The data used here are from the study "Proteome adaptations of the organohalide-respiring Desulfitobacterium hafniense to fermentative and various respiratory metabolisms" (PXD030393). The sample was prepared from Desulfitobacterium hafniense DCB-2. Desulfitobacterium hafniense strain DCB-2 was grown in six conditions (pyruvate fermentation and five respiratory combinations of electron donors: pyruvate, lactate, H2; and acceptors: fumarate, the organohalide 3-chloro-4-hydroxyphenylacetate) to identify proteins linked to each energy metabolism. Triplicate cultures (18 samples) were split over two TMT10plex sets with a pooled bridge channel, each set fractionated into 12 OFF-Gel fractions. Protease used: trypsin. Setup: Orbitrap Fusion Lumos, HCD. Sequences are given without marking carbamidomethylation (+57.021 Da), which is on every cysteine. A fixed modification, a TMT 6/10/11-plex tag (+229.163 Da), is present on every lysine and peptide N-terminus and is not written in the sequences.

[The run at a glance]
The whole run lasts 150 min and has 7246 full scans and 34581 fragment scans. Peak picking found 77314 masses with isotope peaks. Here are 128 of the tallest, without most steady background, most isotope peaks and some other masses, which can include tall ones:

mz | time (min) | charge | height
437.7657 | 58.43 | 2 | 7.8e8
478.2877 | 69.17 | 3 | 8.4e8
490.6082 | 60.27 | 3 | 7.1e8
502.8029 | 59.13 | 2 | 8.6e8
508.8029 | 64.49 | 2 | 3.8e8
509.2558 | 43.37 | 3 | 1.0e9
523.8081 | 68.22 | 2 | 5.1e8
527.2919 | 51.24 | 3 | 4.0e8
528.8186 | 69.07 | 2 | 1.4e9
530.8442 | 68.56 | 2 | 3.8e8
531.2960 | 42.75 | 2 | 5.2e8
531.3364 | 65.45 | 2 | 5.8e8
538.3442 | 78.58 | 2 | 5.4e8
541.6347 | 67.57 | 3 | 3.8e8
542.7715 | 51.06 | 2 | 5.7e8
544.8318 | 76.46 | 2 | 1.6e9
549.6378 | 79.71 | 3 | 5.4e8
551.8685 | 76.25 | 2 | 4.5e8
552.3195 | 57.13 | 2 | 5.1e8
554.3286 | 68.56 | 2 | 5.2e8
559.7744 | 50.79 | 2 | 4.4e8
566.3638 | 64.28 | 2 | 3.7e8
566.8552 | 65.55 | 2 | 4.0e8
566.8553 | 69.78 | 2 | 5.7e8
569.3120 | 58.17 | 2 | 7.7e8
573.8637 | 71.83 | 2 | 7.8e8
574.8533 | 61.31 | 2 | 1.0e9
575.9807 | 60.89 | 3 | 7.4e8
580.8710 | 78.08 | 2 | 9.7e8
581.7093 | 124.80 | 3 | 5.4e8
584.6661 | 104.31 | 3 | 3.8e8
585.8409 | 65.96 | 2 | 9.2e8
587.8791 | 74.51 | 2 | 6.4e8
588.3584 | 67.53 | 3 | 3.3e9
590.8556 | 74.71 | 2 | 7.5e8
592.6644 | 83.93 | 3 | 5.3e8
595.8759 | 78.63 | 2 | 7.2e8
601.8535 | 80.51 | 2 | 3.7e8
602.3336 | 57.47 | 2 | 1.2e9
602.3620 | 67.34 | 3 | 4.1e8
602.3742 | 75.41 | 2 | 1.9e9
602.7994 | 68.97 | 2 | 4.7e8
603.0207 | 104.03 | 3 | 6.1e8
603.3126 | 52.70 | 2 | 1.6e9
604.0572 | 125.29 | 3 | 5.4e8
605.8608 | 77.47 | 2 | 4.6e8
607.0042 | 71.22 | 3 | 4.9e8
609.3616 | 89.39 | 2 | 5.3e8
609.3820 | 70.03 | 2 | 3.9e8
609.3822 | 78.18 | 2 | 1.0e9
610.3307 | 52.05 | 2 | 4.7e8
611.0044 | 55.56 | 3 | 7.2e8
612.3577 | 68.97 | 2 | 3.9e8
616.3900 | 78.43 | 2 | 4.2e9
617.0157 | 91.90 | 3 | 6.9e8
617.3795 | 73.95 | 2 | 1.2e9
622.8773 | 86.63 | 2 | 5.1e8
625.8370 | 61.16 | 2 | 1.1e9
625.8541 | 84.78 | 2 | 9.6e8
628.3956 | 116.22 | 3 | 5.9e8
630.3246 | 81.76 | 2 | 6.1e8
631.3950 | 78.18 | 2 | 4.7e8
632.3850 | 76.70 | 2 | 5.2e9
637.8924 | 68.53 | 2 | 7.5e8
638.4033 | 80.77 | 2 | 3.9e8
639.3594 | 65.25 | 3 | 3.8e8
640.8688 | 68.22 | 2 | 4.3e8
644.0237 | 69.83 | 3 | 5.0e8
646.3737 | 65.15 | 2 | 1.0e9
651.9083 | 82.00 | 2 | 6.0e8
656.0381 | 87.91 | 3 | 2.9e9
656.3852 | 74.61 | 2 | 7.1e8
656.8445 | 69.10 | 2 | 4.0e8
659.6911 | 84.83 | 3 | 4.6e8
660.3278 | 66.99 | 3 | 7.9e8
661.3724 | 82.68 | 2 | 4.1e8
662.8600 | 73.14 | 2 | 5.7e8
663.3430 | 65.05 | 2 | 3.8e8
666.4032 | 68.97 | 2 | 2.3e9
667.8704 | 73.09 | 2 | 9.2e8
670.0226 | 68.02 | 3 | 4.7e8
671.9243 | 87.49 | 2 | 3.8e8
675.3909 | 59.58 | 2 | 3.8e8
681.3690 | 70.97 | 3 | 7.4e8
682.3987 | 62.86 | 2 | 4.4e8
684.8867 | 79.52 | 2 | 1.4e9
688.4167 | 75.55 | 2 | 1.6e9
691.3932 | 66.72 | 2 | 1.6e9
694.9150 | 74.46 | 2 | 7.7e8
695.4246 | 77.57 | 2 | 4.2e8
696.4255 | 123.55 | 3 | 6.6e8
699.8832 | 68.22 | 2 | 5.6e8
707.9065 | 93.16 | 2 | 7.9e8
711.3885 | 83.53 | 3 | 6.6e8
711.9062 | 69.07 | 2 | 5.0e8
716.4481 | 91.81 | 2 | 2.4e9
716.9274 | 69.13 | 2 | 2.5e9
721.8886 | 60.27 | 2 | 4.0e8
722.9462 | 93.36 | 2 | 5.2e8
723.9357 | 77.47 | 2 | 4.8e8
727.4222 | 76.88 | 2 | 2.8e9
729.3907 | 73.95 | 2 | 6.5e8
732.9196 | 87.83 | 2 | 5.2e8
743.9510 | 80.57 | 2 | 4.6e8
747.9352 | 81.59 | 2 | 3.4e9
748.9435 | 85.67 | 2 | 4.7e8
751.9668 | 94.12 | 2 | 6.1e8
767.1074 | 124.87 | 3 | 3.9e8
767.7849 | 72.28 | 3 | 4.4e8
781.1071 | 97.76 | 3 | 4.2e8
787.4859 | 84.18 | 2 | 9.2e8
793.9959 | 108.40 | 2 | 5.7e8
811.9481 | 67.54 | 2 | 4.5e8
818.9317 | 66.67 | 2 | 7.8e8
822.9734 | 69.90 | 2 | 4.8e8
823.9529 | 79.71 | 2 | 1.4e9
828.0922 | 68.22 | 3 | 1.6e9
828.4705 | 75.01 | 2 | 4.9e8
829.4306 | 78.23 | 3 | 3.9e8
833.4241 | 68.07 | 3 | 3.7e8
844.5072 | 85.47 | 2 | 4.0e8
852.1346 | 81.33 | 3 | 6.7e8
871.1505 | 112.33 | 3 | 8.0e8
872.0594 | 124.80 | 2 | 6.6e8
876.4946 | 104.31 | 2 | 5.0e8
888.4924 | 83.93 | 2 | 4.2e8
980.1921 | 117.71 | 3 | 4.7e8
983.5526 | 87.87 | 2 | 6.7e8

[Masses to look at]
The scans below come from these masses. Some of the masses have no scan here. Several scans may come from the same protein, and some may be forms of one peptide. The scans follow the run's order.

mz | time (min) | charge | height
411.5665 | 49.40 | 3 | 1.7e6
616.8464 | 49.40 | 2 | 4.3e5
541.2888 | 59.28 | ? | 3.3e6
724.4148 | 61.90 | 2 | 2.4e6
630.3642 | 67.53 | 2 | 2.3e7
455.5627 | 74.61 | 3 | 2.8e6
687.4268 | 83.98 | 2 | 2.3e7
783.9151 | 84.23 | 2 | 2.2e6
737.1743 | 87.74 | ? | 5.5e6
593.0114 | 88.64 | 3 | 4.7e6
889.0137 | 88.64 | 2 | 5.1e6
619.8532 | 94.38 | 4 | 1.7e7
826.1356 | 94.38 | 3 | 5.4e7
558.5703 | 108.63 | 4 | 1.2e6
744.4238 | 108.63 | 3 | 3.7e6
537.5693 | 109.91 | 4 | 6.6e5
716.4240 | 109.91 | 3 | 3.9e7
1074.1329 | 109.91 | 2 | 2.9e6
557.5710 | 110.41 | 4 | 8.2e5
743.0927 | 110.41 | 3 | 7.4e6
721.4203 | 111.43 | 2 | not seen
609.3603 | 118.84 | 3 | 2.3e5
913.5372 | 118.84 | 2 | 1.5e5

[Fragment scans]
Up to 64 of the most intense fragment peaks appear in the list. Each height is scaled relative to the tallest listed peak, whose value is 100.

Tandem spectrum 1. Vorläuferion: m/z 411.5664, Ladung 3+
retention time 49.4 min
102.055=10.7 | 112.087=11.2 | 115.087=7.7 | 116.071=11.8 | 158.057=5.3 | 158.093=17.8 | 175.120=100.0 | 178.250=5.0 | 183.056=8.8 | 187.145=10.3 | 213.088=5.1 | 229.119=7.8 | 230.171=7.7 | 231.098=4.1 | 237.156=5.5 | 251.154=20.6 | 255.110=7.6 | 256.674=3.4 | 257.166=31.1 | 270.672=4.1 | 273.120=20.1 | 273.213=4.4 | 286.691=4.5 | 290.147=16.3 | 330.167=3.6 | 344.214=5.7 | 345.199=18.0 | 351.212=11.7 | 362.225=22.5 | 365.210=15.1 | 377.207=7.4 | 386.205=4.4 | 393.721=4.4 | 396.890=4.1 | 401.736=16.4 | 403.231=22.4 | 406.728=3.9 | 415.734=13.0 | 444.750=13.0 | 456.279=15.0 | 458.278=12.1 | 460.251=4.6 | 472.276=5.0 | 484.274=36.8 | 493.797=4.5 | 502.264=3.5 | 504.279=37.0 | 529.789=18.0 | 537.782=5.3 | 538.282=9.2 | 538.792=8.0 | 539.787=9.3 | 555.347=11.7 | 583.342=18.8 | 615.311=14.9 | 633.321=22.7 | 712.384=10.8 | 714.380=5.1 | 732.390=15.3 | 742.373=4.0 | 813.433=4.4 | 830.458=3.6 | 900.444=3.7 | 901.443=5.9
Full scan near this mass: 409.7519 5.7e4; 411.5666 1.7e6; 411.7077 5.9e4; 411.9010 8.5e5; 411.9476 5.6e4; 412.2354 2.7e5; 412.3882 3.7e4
Labelled peaks: 102.06 (E immonium); 112.09 (R-NH3 immonium); 158.09 (y1-NH3); 175.12 (y1); 213.09 (int. ET-H2O); 229.12 (int. VE); 230.17 (whole tag); 231.10 (int. ET); 251.15 (b2 2+); 273.12 (y2-NH3); 290.15 (y2); 330.17 (int. VET); 345.20 (b1); 365.21 (b4 2+); 386.21 (y3-NH3); 403.23 (y3); 406.73 (b5-H2O 2+); 415.73 (b5 2+); 444.75 (y7 2+); 472.28 (b6 2+); 484.27 (b2-NH3); 504.28 (y4); 529.79 (b7 2+); 583.34 (b3-NH3); 615.31 (y5-H2O); 633.32 (y5); 712.38 (b4-NH3); 714.38 (y6-H2O); 732.39 (y6); 813.43 (b5-NH3); 830.46 (b5)
Candidate: DRVETLDR (0.99)
Protein: Stage 0 sporulation protein A homolog (Dhaf_0495, B8FU13)

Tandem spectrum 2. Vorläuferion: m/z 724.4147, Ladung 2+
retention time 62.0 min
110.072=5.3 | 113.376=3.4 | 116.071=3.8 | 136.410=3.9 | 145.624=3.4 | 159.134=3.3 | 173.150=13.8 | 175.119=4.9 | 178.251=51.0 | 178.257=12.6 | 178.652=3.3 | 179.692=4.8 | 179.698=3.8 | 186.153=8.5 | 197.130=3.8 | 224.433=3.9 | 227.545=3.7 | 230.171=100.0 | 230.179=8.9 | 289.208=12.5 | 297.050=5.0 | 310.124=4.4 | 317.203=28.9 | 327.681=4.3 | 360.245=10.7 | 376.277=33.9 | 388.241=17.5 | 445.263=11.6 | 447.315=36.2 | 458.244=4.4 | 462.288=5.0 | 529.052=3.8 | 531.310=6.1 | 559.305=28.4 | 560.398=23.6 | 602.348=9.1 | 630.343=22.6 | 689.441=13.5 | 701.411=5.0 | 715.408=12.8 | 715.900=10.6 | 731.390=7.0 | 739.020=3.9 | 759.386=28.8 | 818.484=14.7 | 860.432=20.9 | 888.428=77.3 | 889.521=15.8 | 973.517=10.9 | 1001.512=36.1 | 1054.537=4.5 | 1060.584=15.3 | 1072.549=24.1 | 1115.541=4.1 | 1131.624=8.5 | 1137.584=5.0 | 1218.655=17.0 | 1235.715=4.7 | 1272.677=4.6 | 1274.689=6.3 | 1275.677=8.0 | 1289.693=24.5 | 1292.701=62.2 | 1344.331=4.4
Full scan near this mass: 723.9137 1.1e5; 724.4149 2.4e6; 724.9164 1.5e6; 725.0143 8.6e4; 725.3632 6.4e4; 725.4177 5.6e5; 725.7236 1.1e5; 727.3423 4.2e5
Labelled peaks: 230.17 (whole tag); 289.21 (a1); 317.20 (b1); 360.25 (a2); 376.28 (y1); 388.24 (b2); 445.26 (b3); 447.32 (y2); 531.31 (a4); 559.31 (b4); 560.40 (y3); 602.35 (a5); 630.34 (b5); 689.44 (y4); 715.41 (prec-H2O 2+); 715.90 (prec-NH3 2+); 731.39 (a6); 759.39 (b6); 818.48 (y5); 860.43 (a7); 888.43 (b7); 889.52 (y6); 973.52 (a8); 1001.51 (b8); 1054.54 (b9-H2O); 1060.58 (y8); 1072.55 (b9); 1131.62 (y9)
Candidate: SAGNAEEIAK (0.99)
Protein: Fumarate reductase/succinate dehydrogenase flavoprotein domain protein (Dhaf_1624, B8FPE6)

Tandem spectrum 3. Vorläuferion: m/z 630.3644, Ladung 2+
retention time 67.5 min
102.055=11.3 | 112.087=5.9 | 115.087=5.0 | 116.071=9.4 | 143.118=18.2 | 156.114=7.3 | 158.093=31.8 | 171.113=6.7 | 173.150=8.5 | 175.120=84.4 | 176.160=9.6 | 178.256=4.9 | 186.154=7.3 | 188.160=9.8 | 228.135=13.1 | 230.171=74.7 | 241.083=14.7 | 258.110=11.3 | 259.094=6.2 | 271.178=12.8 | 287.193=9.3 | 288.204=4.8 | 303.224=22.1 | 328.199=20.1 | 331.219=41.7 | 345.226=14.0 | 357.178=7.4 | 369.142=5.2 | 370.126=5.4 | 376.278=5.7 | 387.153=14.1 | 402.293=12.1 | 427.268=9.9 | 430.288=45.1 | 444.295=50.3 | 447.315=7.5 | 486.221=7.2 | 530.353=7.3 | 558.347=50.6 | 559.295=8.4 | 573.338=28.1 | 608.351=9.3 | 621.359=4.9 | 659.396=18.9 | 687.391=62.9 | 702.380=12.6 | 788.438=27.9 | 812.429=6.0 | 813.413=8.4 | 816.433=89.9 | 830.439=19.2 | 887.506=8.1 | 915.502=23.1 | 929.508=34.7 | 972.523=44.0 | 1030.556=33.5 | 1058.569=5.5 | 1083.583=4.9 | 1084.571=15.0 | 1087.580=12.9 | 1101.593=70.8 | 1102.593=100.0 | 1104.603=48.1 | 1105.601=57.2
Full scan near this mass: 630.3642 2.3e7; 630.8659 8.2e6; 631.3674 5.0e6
Labelled peaks: 102.06 (E immonium); 112.09 (R-NH3 immonium); 143.12 (int. GL-CO); 158.09 (y1-NH3); 171.11 (int. GL); 175.12 (y1); 228.14 (int. VQ); 230.17 (whole tag); 241.08 (int. EE-H2O); 258.11 (int. QE); 259.09 (int. EE); 271.18 (y2-NH3); 288.20 (y2); 303.22 (a1); 328.20 (y3-NH3); 331.22 (b1); 345.23 (y3); 357.18 (int. VQE); 369.14 (int. QEE-H2O); 387.15 (int. QEE); 402.29 (a2); 427.27 (y4-NH3); 430.29 (b2); 444.30 (y4); 486.22 (int. VQEE); 530.35 (a3); 558.35 (b3); 573.34 (y5); 621.36 (prec-H2O 2+); 659.40 (a4); 687.39 (b4); 702.38 (y6); 788.44 (a5); 812.43 (y7-H2O); 813.41 (y7-NH3); 816.43 (b5); 830.44 (y7); 887.51 (a6); 915.50 (b6); 929.51 (y8); 972.52 (b7)
Candidate: TVQEEVGLR (0.99)
Protein: Peptidase M42 family protein (Dhaf_2767, B8FX72)

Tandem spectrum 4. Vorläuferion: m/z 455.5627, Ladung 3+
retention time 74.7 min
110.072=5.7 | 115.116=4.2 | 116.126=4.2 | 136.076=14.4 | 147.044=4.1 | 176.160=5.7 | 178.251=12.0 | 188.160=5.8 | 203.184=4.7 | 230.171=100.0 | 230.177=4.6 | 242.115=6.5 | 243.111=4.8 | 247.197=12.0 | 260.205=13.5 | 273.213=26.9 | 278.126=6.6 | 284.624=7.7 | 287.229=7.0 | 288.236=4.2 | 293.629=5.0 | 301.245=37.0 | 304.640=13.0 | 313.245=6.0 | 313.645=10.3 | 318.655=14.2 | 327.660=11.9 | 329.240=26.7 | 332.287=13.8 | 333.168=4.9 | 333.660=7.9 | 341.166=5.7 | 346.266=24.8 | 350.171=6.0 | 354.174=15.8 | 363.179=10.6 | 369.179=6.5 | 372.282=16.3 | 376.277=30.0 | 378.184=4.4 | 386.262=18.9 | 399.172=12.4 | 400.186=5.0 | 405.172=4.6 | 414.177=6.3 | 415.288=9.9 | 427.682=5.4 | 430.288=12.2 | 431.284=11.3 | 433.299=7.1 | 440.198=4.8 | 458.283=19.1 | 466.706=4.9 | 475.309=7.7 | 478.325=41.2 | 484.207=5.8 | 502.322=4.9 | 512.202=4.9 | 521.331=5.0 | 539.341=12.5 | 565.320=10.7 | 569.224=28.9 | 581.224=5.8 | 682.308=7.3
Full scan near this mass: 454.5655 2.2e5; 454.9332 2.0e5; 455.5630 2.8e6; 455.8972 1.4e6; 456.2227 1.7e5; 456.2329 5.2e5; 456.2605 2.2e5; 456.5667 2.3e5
Labelled peaks: none made
Candidate: unknown

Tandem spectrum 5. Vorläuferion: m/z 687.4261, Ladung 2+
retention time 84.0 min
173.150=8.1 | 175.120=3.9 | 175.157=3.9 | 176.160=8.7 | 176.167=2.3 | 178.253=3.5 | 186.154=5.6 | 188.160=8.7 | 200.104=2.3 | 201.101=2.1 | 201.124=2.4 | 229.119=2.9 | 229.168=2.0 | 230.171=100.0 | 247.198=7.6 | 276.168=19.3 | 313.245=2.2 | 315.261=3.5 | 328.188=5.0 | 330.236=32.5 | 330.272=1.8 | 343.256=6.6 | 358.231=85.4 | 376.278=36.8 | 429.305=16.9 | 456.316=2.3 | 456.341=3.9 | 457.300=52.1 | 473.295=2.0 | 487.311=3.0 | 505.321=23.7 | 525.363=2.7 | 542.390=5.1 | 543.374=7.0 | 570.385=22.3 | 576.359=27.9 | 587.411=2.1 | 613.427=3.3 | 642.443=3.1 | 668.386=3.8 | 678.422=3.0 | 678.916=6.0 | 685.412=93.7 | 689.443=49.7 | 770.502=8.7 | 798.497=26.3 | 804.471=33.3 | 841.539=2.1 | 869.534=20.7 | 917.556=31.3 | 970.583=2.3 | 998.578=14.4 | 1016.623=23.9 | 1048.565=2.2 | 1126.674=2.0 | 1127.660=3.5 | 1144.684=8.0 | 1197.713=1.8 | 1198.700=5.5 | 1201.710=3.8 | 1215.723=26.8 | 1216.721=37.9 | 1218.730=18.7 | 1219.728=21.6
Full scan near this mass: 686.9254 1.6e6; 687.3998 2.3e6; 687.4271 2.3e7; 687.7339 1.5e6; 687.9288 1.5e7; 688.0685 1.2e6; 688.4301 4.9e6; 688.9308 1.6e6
Labelled peaks: 201.12 (int. ID-CO); 229.12 (int. ID); 230.17 (whole tag); 328.19 (int. VID); 330.24 (a1); 358.23 (b1); 376.28 (y1); 429.31 (a2); 457.30 (b2); 487.31 (y2-H2O); 505.32 (y2); 542.39 (a3); 570.39 (b3); 576.36 (y3); 668.39 (b4-NH3); 678.42 (prec-H2O 2+); 678.92 (prec-NH3 2+); 685.41 (b4); 689.44 (y4); 770.50 (a5); 798.50 (b5); 804.47 (y5); 841.54 (a6); 869.53 (b6); 917.56 (y6); 970.58 (a7); 998.58 (b7); 1016.62 (y7)
Candidate: QVIDLAEK (0.99)
Protein: Peptidase M42 family protein (Dhaf_2767, B8FX72)

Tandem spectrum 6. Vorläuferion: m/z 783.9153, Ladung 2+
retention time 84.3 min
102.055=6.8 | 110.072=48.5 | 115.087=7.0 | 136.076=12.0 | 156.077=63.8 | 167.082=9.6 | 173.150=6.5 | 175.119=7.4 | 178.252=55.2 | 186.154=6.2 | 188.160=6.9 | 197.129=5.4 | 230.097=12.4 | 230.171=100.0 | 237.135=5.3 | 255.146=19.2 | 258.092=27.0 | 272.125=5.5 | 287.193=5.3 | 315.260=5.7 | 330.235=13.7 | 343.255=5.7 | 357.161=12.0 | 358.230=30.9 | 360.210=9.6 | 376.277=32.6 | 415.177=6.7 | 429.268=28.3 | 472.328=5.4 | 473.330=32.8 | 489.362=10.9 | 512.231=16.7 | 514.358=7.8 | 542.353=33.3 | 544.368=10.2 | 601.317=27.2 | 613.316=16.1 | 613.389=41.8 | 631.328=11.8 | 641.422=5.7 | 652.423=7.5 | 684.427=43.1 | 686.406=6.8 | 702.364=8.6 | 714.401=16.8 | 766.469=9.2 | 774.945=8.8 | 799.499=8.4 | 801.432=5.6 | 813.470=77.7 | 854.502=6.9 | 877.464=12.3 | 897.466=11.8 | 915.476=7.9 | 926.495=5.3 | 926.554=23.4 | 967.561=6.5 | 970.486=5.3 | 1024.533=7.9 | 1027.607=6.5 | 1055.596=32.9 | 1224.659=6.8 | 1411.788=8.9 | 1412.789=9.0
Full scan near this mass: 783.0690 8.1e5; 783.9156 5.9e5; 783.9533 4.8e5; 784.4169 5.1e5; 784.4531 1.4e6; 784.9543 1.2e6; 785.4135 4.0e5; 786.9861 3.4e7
Labelled peaks: 102.06 (E immonium); 110.07 (H immonium); 156.08 (y1); 230.10 (int. PC-CO); 230.17 (whole tag); 237.14 (y2-H2O); 255.15 (y2); 258.09 (int. PC); 272.13 (int. AAE); 330.24 (a1); 357.16 (int. PCV); 358.23 (b1); 415.18 (y3); 429.27 (b2); 512.23 (y4); 514.36 (a3); 542.35 (b3); 613.39 (b4); 684.43 (b5); 813.47 (b6); 926.55 (b7); 1027.61 (a8); 1055.60 (b8)
Candidate: QALAAELEPCVH (0.99)
Protein: Peptidase M42 family protein (Dhaf_2767, B8FX72)

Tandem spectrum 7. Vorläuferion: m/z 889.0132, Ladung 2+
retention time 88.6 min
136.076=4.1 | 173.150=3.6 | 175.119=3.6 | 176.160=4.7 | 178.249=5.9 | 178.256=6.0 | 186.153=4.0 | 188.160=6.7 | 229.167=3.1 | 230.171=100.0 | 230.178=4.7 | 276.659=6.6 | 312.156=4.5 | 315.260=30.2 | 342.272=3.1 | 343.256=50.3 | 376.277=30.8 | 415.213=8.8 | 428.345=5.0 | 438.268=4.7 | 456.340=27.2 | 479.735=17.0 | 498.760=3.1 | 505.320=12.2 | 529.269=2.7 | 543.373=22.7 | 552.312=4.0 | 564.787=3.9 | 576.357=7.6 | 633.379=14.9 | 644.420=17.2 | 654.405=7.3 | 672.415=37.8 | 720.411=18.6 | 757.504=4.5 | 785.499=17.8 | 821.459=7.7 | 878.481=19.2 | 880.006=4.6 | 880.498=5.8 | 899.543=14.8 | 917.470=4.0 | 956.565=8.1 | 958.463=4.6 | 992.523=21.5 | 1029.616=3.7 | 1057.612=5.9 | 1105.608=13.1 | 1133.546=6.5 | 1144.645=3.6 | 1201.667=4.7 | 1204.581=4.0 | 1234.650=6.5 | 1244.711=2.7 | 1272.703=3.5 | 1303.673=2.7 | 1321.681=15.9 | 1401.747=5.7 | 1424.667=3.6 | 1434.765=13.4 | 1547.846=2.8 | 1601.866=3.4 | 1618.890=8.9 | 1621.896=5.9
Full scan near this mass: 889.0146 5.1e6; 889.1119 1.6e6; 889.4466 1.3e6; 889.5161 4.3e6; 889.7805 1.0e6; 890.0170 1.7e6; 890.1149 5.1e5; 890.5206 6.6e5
Labelled peaks: 230.17 (whole tag); 315.26 (a1); 343.26 (b1); 376.28 (y1); 428.35 (a2); 456.34 (b2); 505.32 (y2); 543.37 (b3); 576.36 (y3); 633.38 (y4); 644.42 (a4); 654.41 (b4-H2O); 672.42 (b4); 720.41 (y5); 757.50 (a5); 785.50 (b5); 821.46 (y6); 878.48 (y7); 880.01 (prec-H2O 2+); 880.50 (prec-NH3 2+); 899.54 (b6); 956.57 (b7); 992.52 (y8); 1029.62 (a8); 1057.61 (b8); 1105.61 (y9); 1144.65 (b9); 1201.67 (b10); 1234.65 (y10); 1244.71 (a11); 1272.70 (b11); 1303.67 (y11-H2O); 1321.68 (y11); 1401.75 (b12); 1434.77 (y12)
Candidate: ILSELNGTSGAEK (0.99)
Protein: Peptidase M42 family protein (Dhaf_2767, B8FX72)

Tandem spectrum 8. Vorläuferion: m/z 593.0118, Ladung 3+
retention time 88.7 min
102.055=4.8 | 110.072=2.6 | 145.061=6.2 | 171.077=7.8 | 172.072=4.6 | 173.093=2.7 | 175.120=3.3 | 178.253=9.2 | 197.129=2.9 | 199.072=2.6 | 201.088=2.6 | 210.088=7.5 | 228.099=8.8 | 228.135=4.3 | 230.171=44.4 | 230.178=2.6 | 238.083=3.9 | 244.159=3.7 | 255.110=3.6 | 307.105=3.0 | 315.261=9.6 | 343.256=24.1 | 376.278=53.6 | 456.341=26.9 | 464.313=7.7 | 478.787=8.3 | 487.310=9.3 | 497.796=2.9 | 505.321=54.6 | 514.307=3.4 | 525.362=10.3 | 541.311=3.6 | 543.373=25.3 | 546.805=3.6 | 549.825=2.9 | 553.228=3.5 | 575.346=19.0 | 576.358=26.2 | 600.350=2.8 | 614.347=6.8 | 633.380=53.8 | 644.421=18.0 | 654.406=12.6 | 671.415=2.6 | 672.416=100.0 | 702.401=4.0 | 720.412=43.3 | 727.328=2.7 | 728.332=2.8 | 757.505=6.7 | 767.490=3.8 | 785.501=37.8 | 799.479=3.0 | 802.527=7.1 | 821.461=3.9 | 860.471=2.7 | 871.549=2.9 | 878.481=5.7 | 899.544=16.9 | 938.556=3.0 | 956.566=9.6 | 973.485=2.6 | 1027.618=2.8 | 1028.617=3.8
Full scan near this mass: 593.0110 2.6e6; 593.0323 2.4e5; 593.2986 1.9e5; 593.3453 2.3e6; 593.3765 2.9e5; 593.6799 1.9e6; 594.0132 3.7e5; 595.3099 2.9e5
The same neutral mass as scan 7, at another charge and at about the same time. Shared peaks include that scan's b7, y1, y2, y3, y4, y5, y6 and y7.
Labelled peaks: 102.06 (E immonium); 145.06 (int. SG); 172.07 (int. NG); 173.09 (int. AE-CO); 201.09 (int. AE); 228.14 (int. LN); 230.17 (whole tag); 244.16 (y2-H2O 2+); 315.26 (a1); 343.26 (b1); 376.28 (y1); 456.34 (b2); 487.31 (y2-H2O); 505.32 (y2); 525.36 (b3-H2O); 543.37 (b3); 576.36 (y3); 633.38 (y4); 644.42 (a4); 654.41 (b4-H2O); 672.42 (b4); 702.40 (y5-H2O); 720.41 (y5); 757.51 (a5); 767.49 (b5-H2O); 785.50 (b5); 821.46 (y6); 860.47 (y7-H2O); 871.55 (a6); 878.48 (y7); 899.54 (b6); 938.56 (b7-H2O); 956.57 (b7)
Candidate: ILSELNGTSGAEK (0.99)
Protein: Peptidase M42 family protein (Dhaf_2767, B8FX72)

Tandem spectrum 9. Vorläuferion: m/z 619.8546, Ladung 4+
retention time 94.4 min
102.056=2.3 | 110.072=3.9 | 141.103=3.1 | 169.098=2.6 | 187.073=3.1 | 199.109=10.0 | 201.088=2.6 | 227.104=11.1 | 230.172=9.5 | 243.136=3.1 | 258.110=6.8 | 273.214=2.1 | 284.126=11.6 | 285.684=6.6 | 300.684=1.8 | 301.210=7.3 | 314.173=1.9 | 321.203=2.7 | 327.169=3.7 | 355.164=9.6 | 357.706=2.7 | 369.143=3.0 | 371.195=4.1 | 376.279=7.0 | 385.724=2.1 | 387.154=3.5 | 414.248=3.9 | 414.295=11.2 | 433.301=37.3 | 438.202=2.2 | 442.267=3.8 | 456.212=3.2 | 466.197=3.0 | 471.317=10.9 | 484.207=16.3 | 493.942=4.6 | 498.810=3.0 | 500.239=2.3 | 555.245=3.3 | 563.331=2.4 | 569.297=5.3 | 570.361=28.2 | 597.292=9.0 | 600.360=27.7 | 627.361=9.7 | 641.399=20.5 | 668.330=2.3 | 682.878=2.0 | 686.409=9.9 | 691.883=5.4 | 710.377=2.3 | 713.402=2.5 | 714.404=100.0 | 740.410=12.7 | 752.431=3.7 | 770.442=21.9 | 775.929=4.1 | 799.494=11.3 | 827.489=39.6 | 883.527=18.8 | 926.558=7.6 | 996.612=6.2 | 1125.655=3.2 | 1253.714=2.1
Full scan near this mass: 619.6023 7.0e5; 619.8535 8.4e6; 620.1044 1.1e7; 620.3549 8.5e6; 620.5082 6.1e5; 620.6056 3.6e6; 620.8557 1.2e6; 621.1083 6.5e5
Labelled peaks: 102.06 (E immonium); 110.07 (H immonium); 141.10 (int. AP-CO); 169.10 (int. AP); 187.07 (int. GE); 199.11 (int. PE-CO); 201.09 (int. AE); 227.10 (int. PE); 230.17 (whole tag); 243.14 (int. EI); 258.11 (int. EGA); 273.21 (a1); 284.13 (int. PEG); 285.68 (y3 2+); 301.21 (b1); 314.17 (int. AEI); 321.20 (y4 2+); 355.16 (int. APEG); 371.20 (int. GAEI); 376.28 (y1); 385.72 (y5 2+); 387.15 (int. EGAE); 414.30 (b2); 433.30 (y2); 442.27 (y6 2+); 471.32 (b3); 484.21 (int. PEGAE); 493.94 (y12 3+); 498.81 (y7 2+); 563.33 (y8 2+); 570.36 (y3); 597.29 (int. PEGAEI); 600.36 (b4); 627.36 (y10 2+); 641.40 (y4); 682.88 (y11-H2O 2+); 686.41 (a5); 691.88 (y11 2+); 714.40 (b5); 740.41 (y12 2+); 752.43 (y5-H2O); 770.44 (y5); 775.93 (y13 2+); 799.49 (a6); 827.49 (b6); 883.53 (y6); 926.56 (b7); 996.61 (y7); 1125.66 (y8); 1253.71 (y10)
Candidate: ALGENLVAPEGAEIIEAHGK (0.99)
Protein: Amidohydrolase (Dhaf_1389, B8G2C7)

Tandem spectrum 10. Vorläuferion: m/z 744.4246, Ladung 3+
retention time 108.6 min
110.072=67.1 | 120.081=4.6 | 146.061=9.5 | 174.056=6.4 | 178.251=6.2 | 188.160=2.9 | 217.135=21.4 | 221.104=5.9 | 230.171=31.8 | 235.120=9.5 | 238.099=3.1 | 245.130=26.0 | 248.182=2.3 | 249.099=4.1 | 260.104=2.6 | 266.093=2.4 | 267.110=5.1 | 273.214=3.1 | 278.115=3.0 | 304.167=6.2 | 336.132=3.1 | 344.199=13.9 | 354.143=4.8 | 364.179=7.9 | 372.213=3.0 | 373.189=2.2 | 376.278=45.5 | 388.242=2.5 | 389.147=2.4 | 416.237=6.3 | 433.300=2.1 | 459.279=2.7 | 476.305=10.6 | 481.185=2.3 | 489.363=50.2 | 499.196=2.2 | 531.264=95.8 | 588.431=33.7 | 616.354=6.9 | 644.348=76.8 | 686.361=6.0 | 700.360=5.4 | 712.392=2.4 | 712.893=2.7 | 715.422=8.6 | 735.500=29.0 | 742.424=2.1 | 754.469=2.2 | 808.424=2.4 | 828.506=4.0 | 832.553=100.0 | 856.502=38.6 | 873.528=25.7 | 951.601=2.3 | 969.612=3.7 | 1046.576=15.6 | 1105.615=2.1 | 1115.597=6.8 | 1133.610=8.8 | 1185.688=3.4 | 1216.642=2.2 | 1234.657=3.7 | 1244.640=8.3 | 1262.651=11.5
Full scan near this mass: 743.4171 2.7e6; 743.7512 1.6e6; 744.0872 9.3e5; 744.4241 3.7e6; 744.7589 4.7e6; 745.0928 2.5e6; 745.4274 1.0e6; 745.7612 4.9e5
Labelled peaks: 110.07 (H immonium); 120.08 (F immonium); 217.14 (int. PF-CO); 230.17 (whole tag); 235.12 (int. HP); 245.13 (int. PF); 249.10 (int. EH-H2O); 260.10 (int. W(kyn)S-H2O); 267.11 (int. EH); 278.12 (int. W(kyn)S); 304.17 (int. IW(kyn)); 336.13 (int. SEH-H2O); 344.20 (int. PFV); 354.14 (int. SEH); 376.28 (y1); 388.24 (a2); 416.24 (b2); 489.36 (y2); 531.26 (b3); 588.43 (y3); 616.35 (a4); 644.35 (b4); 700.36 (b10 2+); 735.50 (y4); 828.51 (a6); 832.55 (y5); 856.50 (b6); 969.61 (y6); 1046.58 (b7); 1105.62 (a8); 1115.60 (b8-H2O); 1133.61 (b8); 1185.69 (y8); 1234.66 (a9); 1244.64 (b9-H2O); 1262.65 (b9)
Candidate: DADIVIW(kyn)SEHPFVLK (0.90)
Protein: Amidohydrolase (Dhaf_1389, B8G2C7)

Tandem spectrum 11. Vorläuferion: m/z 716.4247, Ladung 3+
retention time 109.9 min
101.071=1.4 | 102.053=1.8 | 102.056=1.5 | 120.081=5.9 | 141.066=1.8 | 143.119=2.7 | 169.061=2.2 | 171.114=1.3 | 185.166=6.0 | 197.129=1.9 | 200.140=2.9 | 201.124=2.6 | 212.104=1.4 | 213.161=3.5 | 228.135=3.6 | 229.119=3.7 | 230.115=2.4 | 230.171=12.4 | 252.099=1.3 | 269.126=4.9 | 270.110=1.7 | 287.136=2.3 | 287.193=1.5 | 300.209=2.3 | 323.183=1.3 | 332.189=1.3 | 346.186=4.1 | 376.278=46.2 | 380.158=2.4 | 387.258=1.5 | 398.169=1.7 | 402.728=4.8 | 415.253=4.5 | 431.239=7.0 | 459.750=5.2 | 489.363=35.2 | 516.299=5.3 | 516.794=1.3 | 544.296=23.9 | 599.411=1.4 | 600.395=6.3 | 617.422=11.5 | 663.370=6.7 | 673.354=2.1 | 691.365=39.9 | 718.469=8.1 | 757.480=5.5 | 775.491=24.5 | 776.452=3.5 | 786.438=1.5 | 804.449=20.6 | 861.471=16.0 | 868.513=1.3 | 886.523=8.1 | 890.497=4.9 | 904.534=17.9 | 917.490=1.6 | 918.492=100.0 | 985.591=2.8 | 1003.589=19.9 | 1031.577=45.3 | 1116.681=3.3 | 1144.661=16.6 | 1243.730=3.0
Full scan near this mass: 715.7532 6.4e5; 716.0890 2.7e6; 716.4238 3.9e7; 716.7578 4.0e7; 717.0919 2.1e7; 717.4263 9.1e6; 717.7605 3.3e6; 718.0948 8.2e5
Labelled peaks: 101.07 (Q immonium); 102.06 (E immonium); 120.08 (F immonium); 143.12 (int. IG-CO); 171.11 (int. IG); 185.17 (int. LV-CO); 201.12 (int. VE-CO); 212.10 (int. TQ-H2O); 213.16 (int. LV); 228.14 (int. IGG); 229.12 (int. VE); 230.12 (int. TQ); 230.17 (whole tag); 269.13 (int. GTQ-H2O); 287.14 (int. GTQ); 287.19 (b1); 376.28 (y1); 387.26 (a2); 415.25 (b2); 489.36 (y2); 516.30 (a3); 544.30 (b3); 599.41 (y3-H2O); 600.40 (y3-NH3); 617.42 (y3); 663.37 (a4); 673.35 (b4-H2O); 691.37 (b4); 718.47 (y4); 757.48 (y5-H2O); 775.49 (y5); 776.45 (a5); 786.44 (b5-H2O); 804.45 (b5); 861.47 (b6); 886.52 (y6-H2O); 890.50 (a7); 904.53 (y6); 918.49 (b7); 985.59 (y7-H2O); 1003.59 (a8); 1031.58 (b8); 1116.68 (y8); 1144.66 (b9); 1243.73 (b10)
Candidate: GQEFIGGILVEGTQIK (0.99)
Protein: Amidohydrolase (Dhaf_1389, B8G2C7)

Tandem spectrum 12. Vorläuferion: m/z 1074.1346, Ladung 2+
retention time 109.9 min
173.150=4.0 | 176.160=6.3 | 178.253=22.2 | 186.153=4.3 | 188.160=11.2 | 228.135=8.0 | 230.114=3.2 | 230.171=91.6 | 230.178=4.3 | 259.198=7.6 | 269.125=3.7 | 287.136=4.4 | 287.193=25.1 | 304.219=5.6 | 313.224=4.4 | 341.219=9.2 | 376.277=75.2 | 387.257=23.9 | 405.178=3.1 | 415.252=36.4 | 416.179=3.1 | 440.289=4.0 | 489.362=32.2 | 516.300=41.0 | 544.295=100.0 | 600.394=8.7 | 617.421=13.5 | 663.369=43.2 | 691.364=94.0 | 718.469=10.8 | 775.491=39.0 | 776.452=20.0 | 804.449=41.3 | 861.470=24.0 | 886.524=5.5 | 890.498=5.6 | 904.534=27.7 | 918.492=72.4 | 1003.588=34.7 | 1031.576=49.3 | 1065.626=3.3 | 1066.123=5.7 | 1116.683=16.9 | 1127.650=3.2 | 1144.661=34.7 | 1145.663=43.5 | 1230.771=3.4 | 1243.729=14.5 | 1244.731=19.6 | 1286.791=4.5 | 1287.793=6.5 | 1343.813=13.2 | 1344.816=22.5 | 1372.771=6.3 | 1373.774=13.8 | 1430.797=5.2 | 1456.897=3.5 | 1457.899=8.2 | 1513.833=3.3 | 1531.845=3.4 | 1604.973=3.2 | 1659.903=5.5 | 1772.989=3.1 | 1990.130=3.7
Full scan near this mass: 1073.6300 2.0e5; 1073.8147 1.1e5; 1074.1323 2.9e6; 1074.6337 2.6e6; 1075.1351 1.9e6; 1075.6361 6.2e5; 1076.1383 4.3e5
Same neutral mass as scan 11, in a different charge state and at about the same time. Shared peaks include that scan's b10, y1, y2, y3, y4, y5, y6 and y8.
Labelled peaks: 228.14 (int. IGG); 230.11 (int. TQ); 230.17 (whole tag); 259.20 (a1); 269.13 (int. GTQ-H2O); 287.14 (int. GTQ); 287.19 (b1); 341.22 (int. IGGI); 376.28 (y1); 387.26 (a2); 405.18 (int. QEF); 415.25 (b2); 416.18 (int. EGTQ); 489.36 (y2); 516.30 (a3); 544.30 (b3); 600.39 (y3-NH3); 617.42 (y3); 663.37 (a4); 691.36 (b4); 718.47 (y4); 775.49 (y5); 776.45 (a5); 804.45 (b5); 861.47 (b6); 886.52 (y6-H2O); 890.50 (a7); 904.53 (y6); 918.49 (b7); 1003.59 (a8); 1031.58 (b8); 1065.63 (prec-NH3 2+); 1066.12 (prec-NH3 2+ isotope); 1116.68 (y8); 1144.66 (b9); 1145.66 (b9 isotope); 1243.73 (b10); 1244.73 (b10 isotope); 1286.79 (y10); 1287.79 (y10 isotope); 1343.81 (y11); 1372.77 (b11); 1456.90 (y12)
Candidate: GQEFIGGILVEGTQIK (0.99)
Protein: Amidohydrolase (Dhaf_1389, B8G2C7)

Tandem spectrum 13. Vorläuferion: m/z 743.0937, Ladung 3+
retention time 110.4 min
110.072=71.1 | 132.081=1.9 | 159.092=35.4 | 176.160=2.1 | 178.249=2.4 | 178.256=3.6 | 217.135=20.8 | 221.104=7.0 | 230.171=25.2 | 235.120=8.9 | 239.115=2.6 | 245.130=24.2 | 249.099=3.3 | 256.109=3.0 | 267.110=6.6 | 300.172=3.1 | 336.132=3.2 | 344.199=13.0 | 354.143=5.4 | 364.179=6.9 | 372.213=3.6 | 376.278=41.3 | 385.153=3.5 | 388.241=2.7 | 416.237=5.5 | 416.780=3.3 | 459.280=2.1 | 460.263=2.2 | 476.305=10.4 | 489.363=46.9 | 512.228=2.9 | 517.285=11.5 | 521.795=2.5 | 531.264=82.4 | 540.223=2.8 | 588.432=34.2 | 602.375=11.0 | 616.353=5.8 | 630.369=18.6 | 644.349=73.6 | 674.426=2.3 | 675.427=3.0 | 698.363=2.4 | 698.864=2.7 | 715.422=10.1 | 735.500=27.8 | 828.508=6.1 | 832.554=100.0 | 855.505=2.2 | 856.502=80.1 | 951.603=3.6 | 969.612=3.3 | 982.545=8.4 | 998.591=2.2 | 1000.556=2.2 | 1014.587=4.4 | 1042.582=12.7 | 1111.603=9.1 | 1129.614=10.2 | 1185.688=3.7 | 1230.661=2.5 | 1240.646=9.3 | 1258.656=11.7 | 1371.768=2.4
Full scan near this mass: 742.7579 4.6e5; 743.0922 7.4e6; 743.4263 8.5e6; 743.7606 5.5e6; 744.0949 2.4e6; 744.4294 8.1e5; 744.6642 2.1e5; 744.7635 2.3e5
Relative to scan 10, this peptide measures about 3.99 Da lighter. The peaks in common include scan 10's b6, y1, y2, y3, y4, y5, y6 and y8. Shifted by that mass, divided by the ion's charge: scan 10's b7 to 1042.58, b8 to 1129.61, b9 to 1258.66, b10 2+ to 698.36.
Labelled peaks: 110.07 (H immonium); 159.09 (W immonium); 217.14 (int. PF-CO); 230.17 (whole tag); 235.12 (int. HP); 239.12 (int. EH-CO); 245.13 (int. PF); 249.10 (int. EH-H2O); 267.11 (int. EH); 300.17 (int. IW); 336.13 (int. SEH-H2O); 344.20 (int. PFV); 354.14 (int. SEH); 376.28 (y1); 388.24 (a2); 416.24 (b2); 416.78 (y5 2+); 489.36 (y2); 531.26 (b3); 540.22 (int. WSEH); 588.43 (y3); 616.35 (a4); 644.35 (b4); 698.36 (b10 2+); 698.86 (b10 2+ isotope); 735.50 (y4); 828.51 (a6); 832.55 (y5); 856.50 (b6); 969.61 (y6); 1014.59 (a7); 1042.58 (b7); 1111.60 (b8-H2O); 1129.61 (b8); 1185.69 (y8); 1230.66 (a9); 1240.65 (b9-H2O); 1258.66 (b9); 1371.77 (y9)
Candidate: DADIVIWSEHPFVLK (0.99)
Protein: Amidohydrolase (Dhaf_1389, B8G2C7)

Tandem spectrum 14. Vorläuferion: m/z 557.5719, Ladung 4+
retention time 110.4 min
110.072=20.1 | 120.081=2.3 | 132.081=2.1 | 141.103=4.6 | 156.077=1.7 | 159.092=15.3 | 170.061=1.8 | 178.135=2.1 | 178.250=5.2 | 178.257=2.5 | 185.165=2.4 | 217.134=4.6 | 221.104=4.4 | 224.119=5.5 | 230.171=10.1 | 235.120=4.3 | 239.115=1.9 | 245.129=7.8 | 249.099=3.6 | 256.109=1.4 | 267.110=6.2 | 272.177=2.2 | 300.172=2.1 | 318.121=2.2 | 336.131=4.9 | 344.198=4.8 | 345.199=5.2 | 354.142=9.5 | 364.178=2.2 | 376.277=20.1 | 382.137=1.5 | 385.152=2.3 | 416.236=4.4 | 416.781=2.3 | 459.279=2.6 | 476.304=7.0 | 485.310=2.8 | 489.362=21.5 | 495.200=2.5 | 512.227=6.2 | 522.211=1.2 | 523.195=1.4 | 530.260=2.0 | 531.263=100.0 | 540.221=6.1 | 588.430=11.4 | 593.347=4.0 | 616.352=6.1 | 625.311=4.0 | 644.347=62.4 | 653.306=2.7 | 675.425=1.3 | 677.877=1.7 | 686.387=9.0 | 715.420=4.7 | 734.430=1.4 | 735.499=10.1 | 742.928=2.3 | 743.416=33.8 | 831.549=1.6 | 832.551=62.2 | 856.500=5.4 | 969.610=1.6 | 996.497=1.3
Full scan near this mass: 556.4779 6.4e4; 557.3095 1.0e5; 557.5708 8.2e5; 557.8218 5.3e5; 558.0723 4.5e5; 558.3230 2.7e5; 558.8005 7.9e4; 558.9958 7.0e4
Same neutral mass as scan 13, in a different charge state and at about the same time. Recurring here: that scan's b6, y1, y2, y3, y4, y5, y5 2+ and y6.
Labelled peaks: 110.07 (H immonium); 120.08 (F immonium); 159.09 (W immonium); 217.13 (int. PF-CO); 230.17 (whole tag); 235.12 (int. HP); 239.12 (int. EH-CO); 245.13 (int. PF); 249.10 (int. EH-H2O); 267.11 (int. EH); 272.18 (int. IW-CO); 300.17 (int. IW); 336.13 (int. SEH-H2O); 344.20 (int. PFV); 345.20 (b1); 354.14 (int. SEH); 376.28 (y1); 416.24 (b2); 416.78 (y5 2+); 485.31 (y6 2+); 489.36 (y2); 531.26 (b3); 540.22 (int. WSEH); 588.43 (y3); 593.35 (y8 2+); 616.35 (a4); 644.35 (b4); 677.88 (y9-NH3 2+); 686.39 (y9 2+); 715.42 (a5); 735.50 (y4); 742.93 (y10 2+); 743.42 (b5); 832.55 (y5); 856.50 (b6); 969.61 (y6)
Candidate: DADIVIWSEHPFVLK (0.99)
Protein: Amidohydrolase (Dhaf_1389, B8G2C7)

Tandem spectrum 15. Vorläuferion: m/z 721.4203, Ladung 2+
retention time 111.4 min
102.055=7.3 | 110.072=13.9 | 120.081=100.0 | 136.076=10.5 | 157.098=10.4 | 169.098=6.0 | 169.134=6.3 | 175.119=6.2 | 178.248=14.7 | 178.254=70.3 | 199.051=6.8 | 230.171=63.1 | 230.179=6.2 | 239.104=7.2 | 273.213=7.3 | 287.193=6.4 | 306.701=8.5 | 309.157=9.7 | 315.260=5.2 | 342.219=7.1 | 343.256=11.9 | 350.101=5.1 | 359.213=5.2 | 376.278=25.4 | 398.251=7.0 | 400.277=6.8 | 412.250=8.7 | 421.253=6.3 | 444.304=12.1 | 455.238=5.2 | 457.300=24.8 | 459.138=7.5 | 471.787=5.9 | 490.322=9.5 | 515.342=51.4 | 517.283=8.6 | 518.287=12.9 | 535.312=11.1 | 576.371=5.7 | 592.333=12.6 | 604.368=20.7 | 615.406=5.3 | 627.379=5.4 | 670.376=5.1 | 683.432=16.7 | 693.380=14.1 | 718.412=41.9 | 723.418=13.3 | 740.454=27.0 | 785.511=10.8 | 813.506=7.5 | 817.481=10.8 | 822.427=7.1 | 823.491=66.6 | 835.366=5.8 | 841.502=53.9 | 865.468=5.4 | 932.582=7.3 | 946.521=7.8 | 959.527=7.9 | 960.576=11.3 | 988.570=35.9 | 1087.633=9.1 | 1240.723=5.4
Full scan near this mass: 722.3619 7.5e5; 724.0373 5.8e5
Labelled peaks: none made
Candidate: no confident match

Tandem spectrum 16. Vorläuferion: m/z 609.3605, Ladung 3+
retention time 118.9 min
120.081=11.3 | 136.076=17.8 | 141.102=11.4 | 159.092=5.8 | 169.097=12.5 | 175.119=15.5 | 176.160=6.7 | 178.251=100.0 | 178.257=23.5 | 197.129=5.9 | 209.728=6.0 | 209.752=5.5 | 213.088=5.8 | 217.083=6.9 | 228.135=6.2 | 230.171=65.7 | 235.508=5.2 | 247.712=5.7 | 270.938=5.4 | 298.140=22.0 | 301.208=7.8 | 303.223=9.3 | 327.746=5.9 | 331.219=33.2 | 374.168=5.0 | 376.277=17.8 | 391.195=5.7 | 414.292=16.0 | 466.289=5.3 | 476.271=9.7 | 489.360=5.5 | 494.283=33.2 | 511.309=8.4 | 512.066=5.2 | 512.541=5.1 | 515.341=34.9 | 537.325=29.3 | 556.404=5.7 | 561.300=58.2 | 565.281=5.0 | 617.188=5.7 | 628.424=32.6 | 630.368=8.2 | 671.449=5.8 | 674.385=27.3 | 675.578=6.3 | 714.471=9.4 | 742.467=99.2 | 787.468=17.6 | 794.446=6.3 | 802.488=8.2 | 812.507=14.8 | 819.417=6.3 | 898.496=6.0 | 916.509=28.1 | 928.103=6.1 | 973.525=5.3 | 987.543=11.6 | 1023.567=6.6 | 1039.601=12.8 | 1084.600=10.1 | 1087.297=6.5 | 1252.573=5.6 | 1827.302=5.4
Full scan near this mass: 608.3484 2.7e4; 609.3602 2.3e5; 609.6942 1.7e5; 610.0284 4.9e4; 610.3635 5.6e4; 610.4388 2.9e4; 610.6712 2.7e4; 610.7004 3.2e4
Labelled peaks: 141.10 (int. PA-CO); 169.10 (int. PA); 175.12 (y1); 217.08 (int. SE); 228.14 (int. LN); 230.17 (whole tag); 298.14 (int. PAE); 301.21 (b1); 374.17 (y3-NH3); 391.20 (y3); 414.29 (b2); 494.28 (y9 2+); 515.34 (b3); 561.30 (y5); 628.42 (b4); 674.39 (y6); 714.47 (a5); 742.47 (b5); 787.47 (y7); 898.50 (y8-H2O); 916.51 (y8); 987.54 (y9); 1039.60 (b8); 1084.60 (y10)
Candidate: AITLNPAEILGISER (0.99)
Protein: a variant or close relative of Amidohydrolase (Dhaf_1389, B8G2C7)

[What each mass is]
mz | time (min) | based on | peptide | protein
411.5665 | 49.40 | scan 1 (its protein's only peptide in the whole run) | DRVETLDR | Stage 0 sporulation protein A homolog (B8FU13) (rests on one peptide)
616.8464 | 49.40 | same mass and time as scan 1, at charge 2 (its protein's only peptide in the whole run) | DRVETLDR | Stage 0 sporulation protein A homolog (B8FU13) (rests on one peptide)
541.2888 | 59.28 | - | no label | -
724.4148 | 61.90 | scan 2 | SAGNAEEIAK | Fumarate reductase/succinate dehydrogenase flavoprotein domain protein (B8FPE6)
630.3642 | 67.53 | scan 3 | TVQEEVGLR | Peptidase M42 family protein (B8FX72)
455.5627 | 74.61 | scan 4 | no label | -
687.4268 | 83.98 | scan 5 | QVIDLAEK | Peptidase M42 family protein (B8FX72)
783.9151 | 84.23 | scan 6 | QALAAELEPCVH | Peptidase M42 family protein (B8FX72)
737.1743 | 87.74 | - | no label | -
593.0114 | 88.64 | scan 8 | ILSELNGTSGAEK | Peptidase M42 family protein (B8FX72)
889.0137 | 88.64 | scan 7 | ILSELNGTSGAEK | Peptidase M42 family protein (B8FX72)
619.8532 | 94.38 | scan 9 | ALGENLVAPEGAEIIEAHGK | Amidohydrolase (B8G2C7)
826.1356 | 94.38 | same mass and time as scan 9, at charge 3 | ALGENLVAPEGAEIIEAHGK | Amidohydrolase (B8G2C7)
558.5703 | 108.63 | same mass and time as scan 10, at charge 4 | DADIVIW(kyn)SEHPFVLK | Amidohydrolase (B8G2C7)
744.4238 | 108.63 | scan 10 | DADIVIW(kyn)SEHPFVLK | Amidohydrolase (B8G2C7)
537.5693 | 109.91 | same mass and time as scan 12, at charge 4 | GQEFIGGILVEGTQIK | Amidohydrolase (B8G2C7)
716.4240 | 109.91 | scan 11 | GQEFIGGILVEGTQIK | Amidohydrolase (B8G2C7)
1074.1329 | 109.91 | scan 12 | GQEFIGGILVEGTQIK | Amidohydrolase (B8G2C7)
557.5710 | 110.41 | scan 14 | DADIVIWSEHPFVLK | Amidohydrolase (B8G2C7)
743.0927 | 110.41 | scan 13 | DADIVIWSEHPFVLK | Amidohydrolase (B8G2C7)
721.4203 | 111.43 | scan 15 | no label | -
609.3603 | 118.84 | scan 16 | AITLNPAEILGISER | a variant or close relative of Amidohydrolase (B8G2C7)
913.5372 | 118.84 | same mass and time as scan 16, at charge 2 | AITLNPAEILGISER | a variant or close relative of Amidohydrolase (B8G2C7)

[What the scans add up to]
- Scans 3, 5, 6, 7 and 8: 4 peptides of Peptidase M42 family protein (Dhaf_2767, B8FX72). These scans cover residues 5-17, 21-32, 193-201 and 260-267 of its 339 residues.
- Scans 9, 10, 11, 12, 13, 14 and 16: 4 peptides of Amidohydrolase (Dhaf_1389, B8G2C7) or of its close relatives.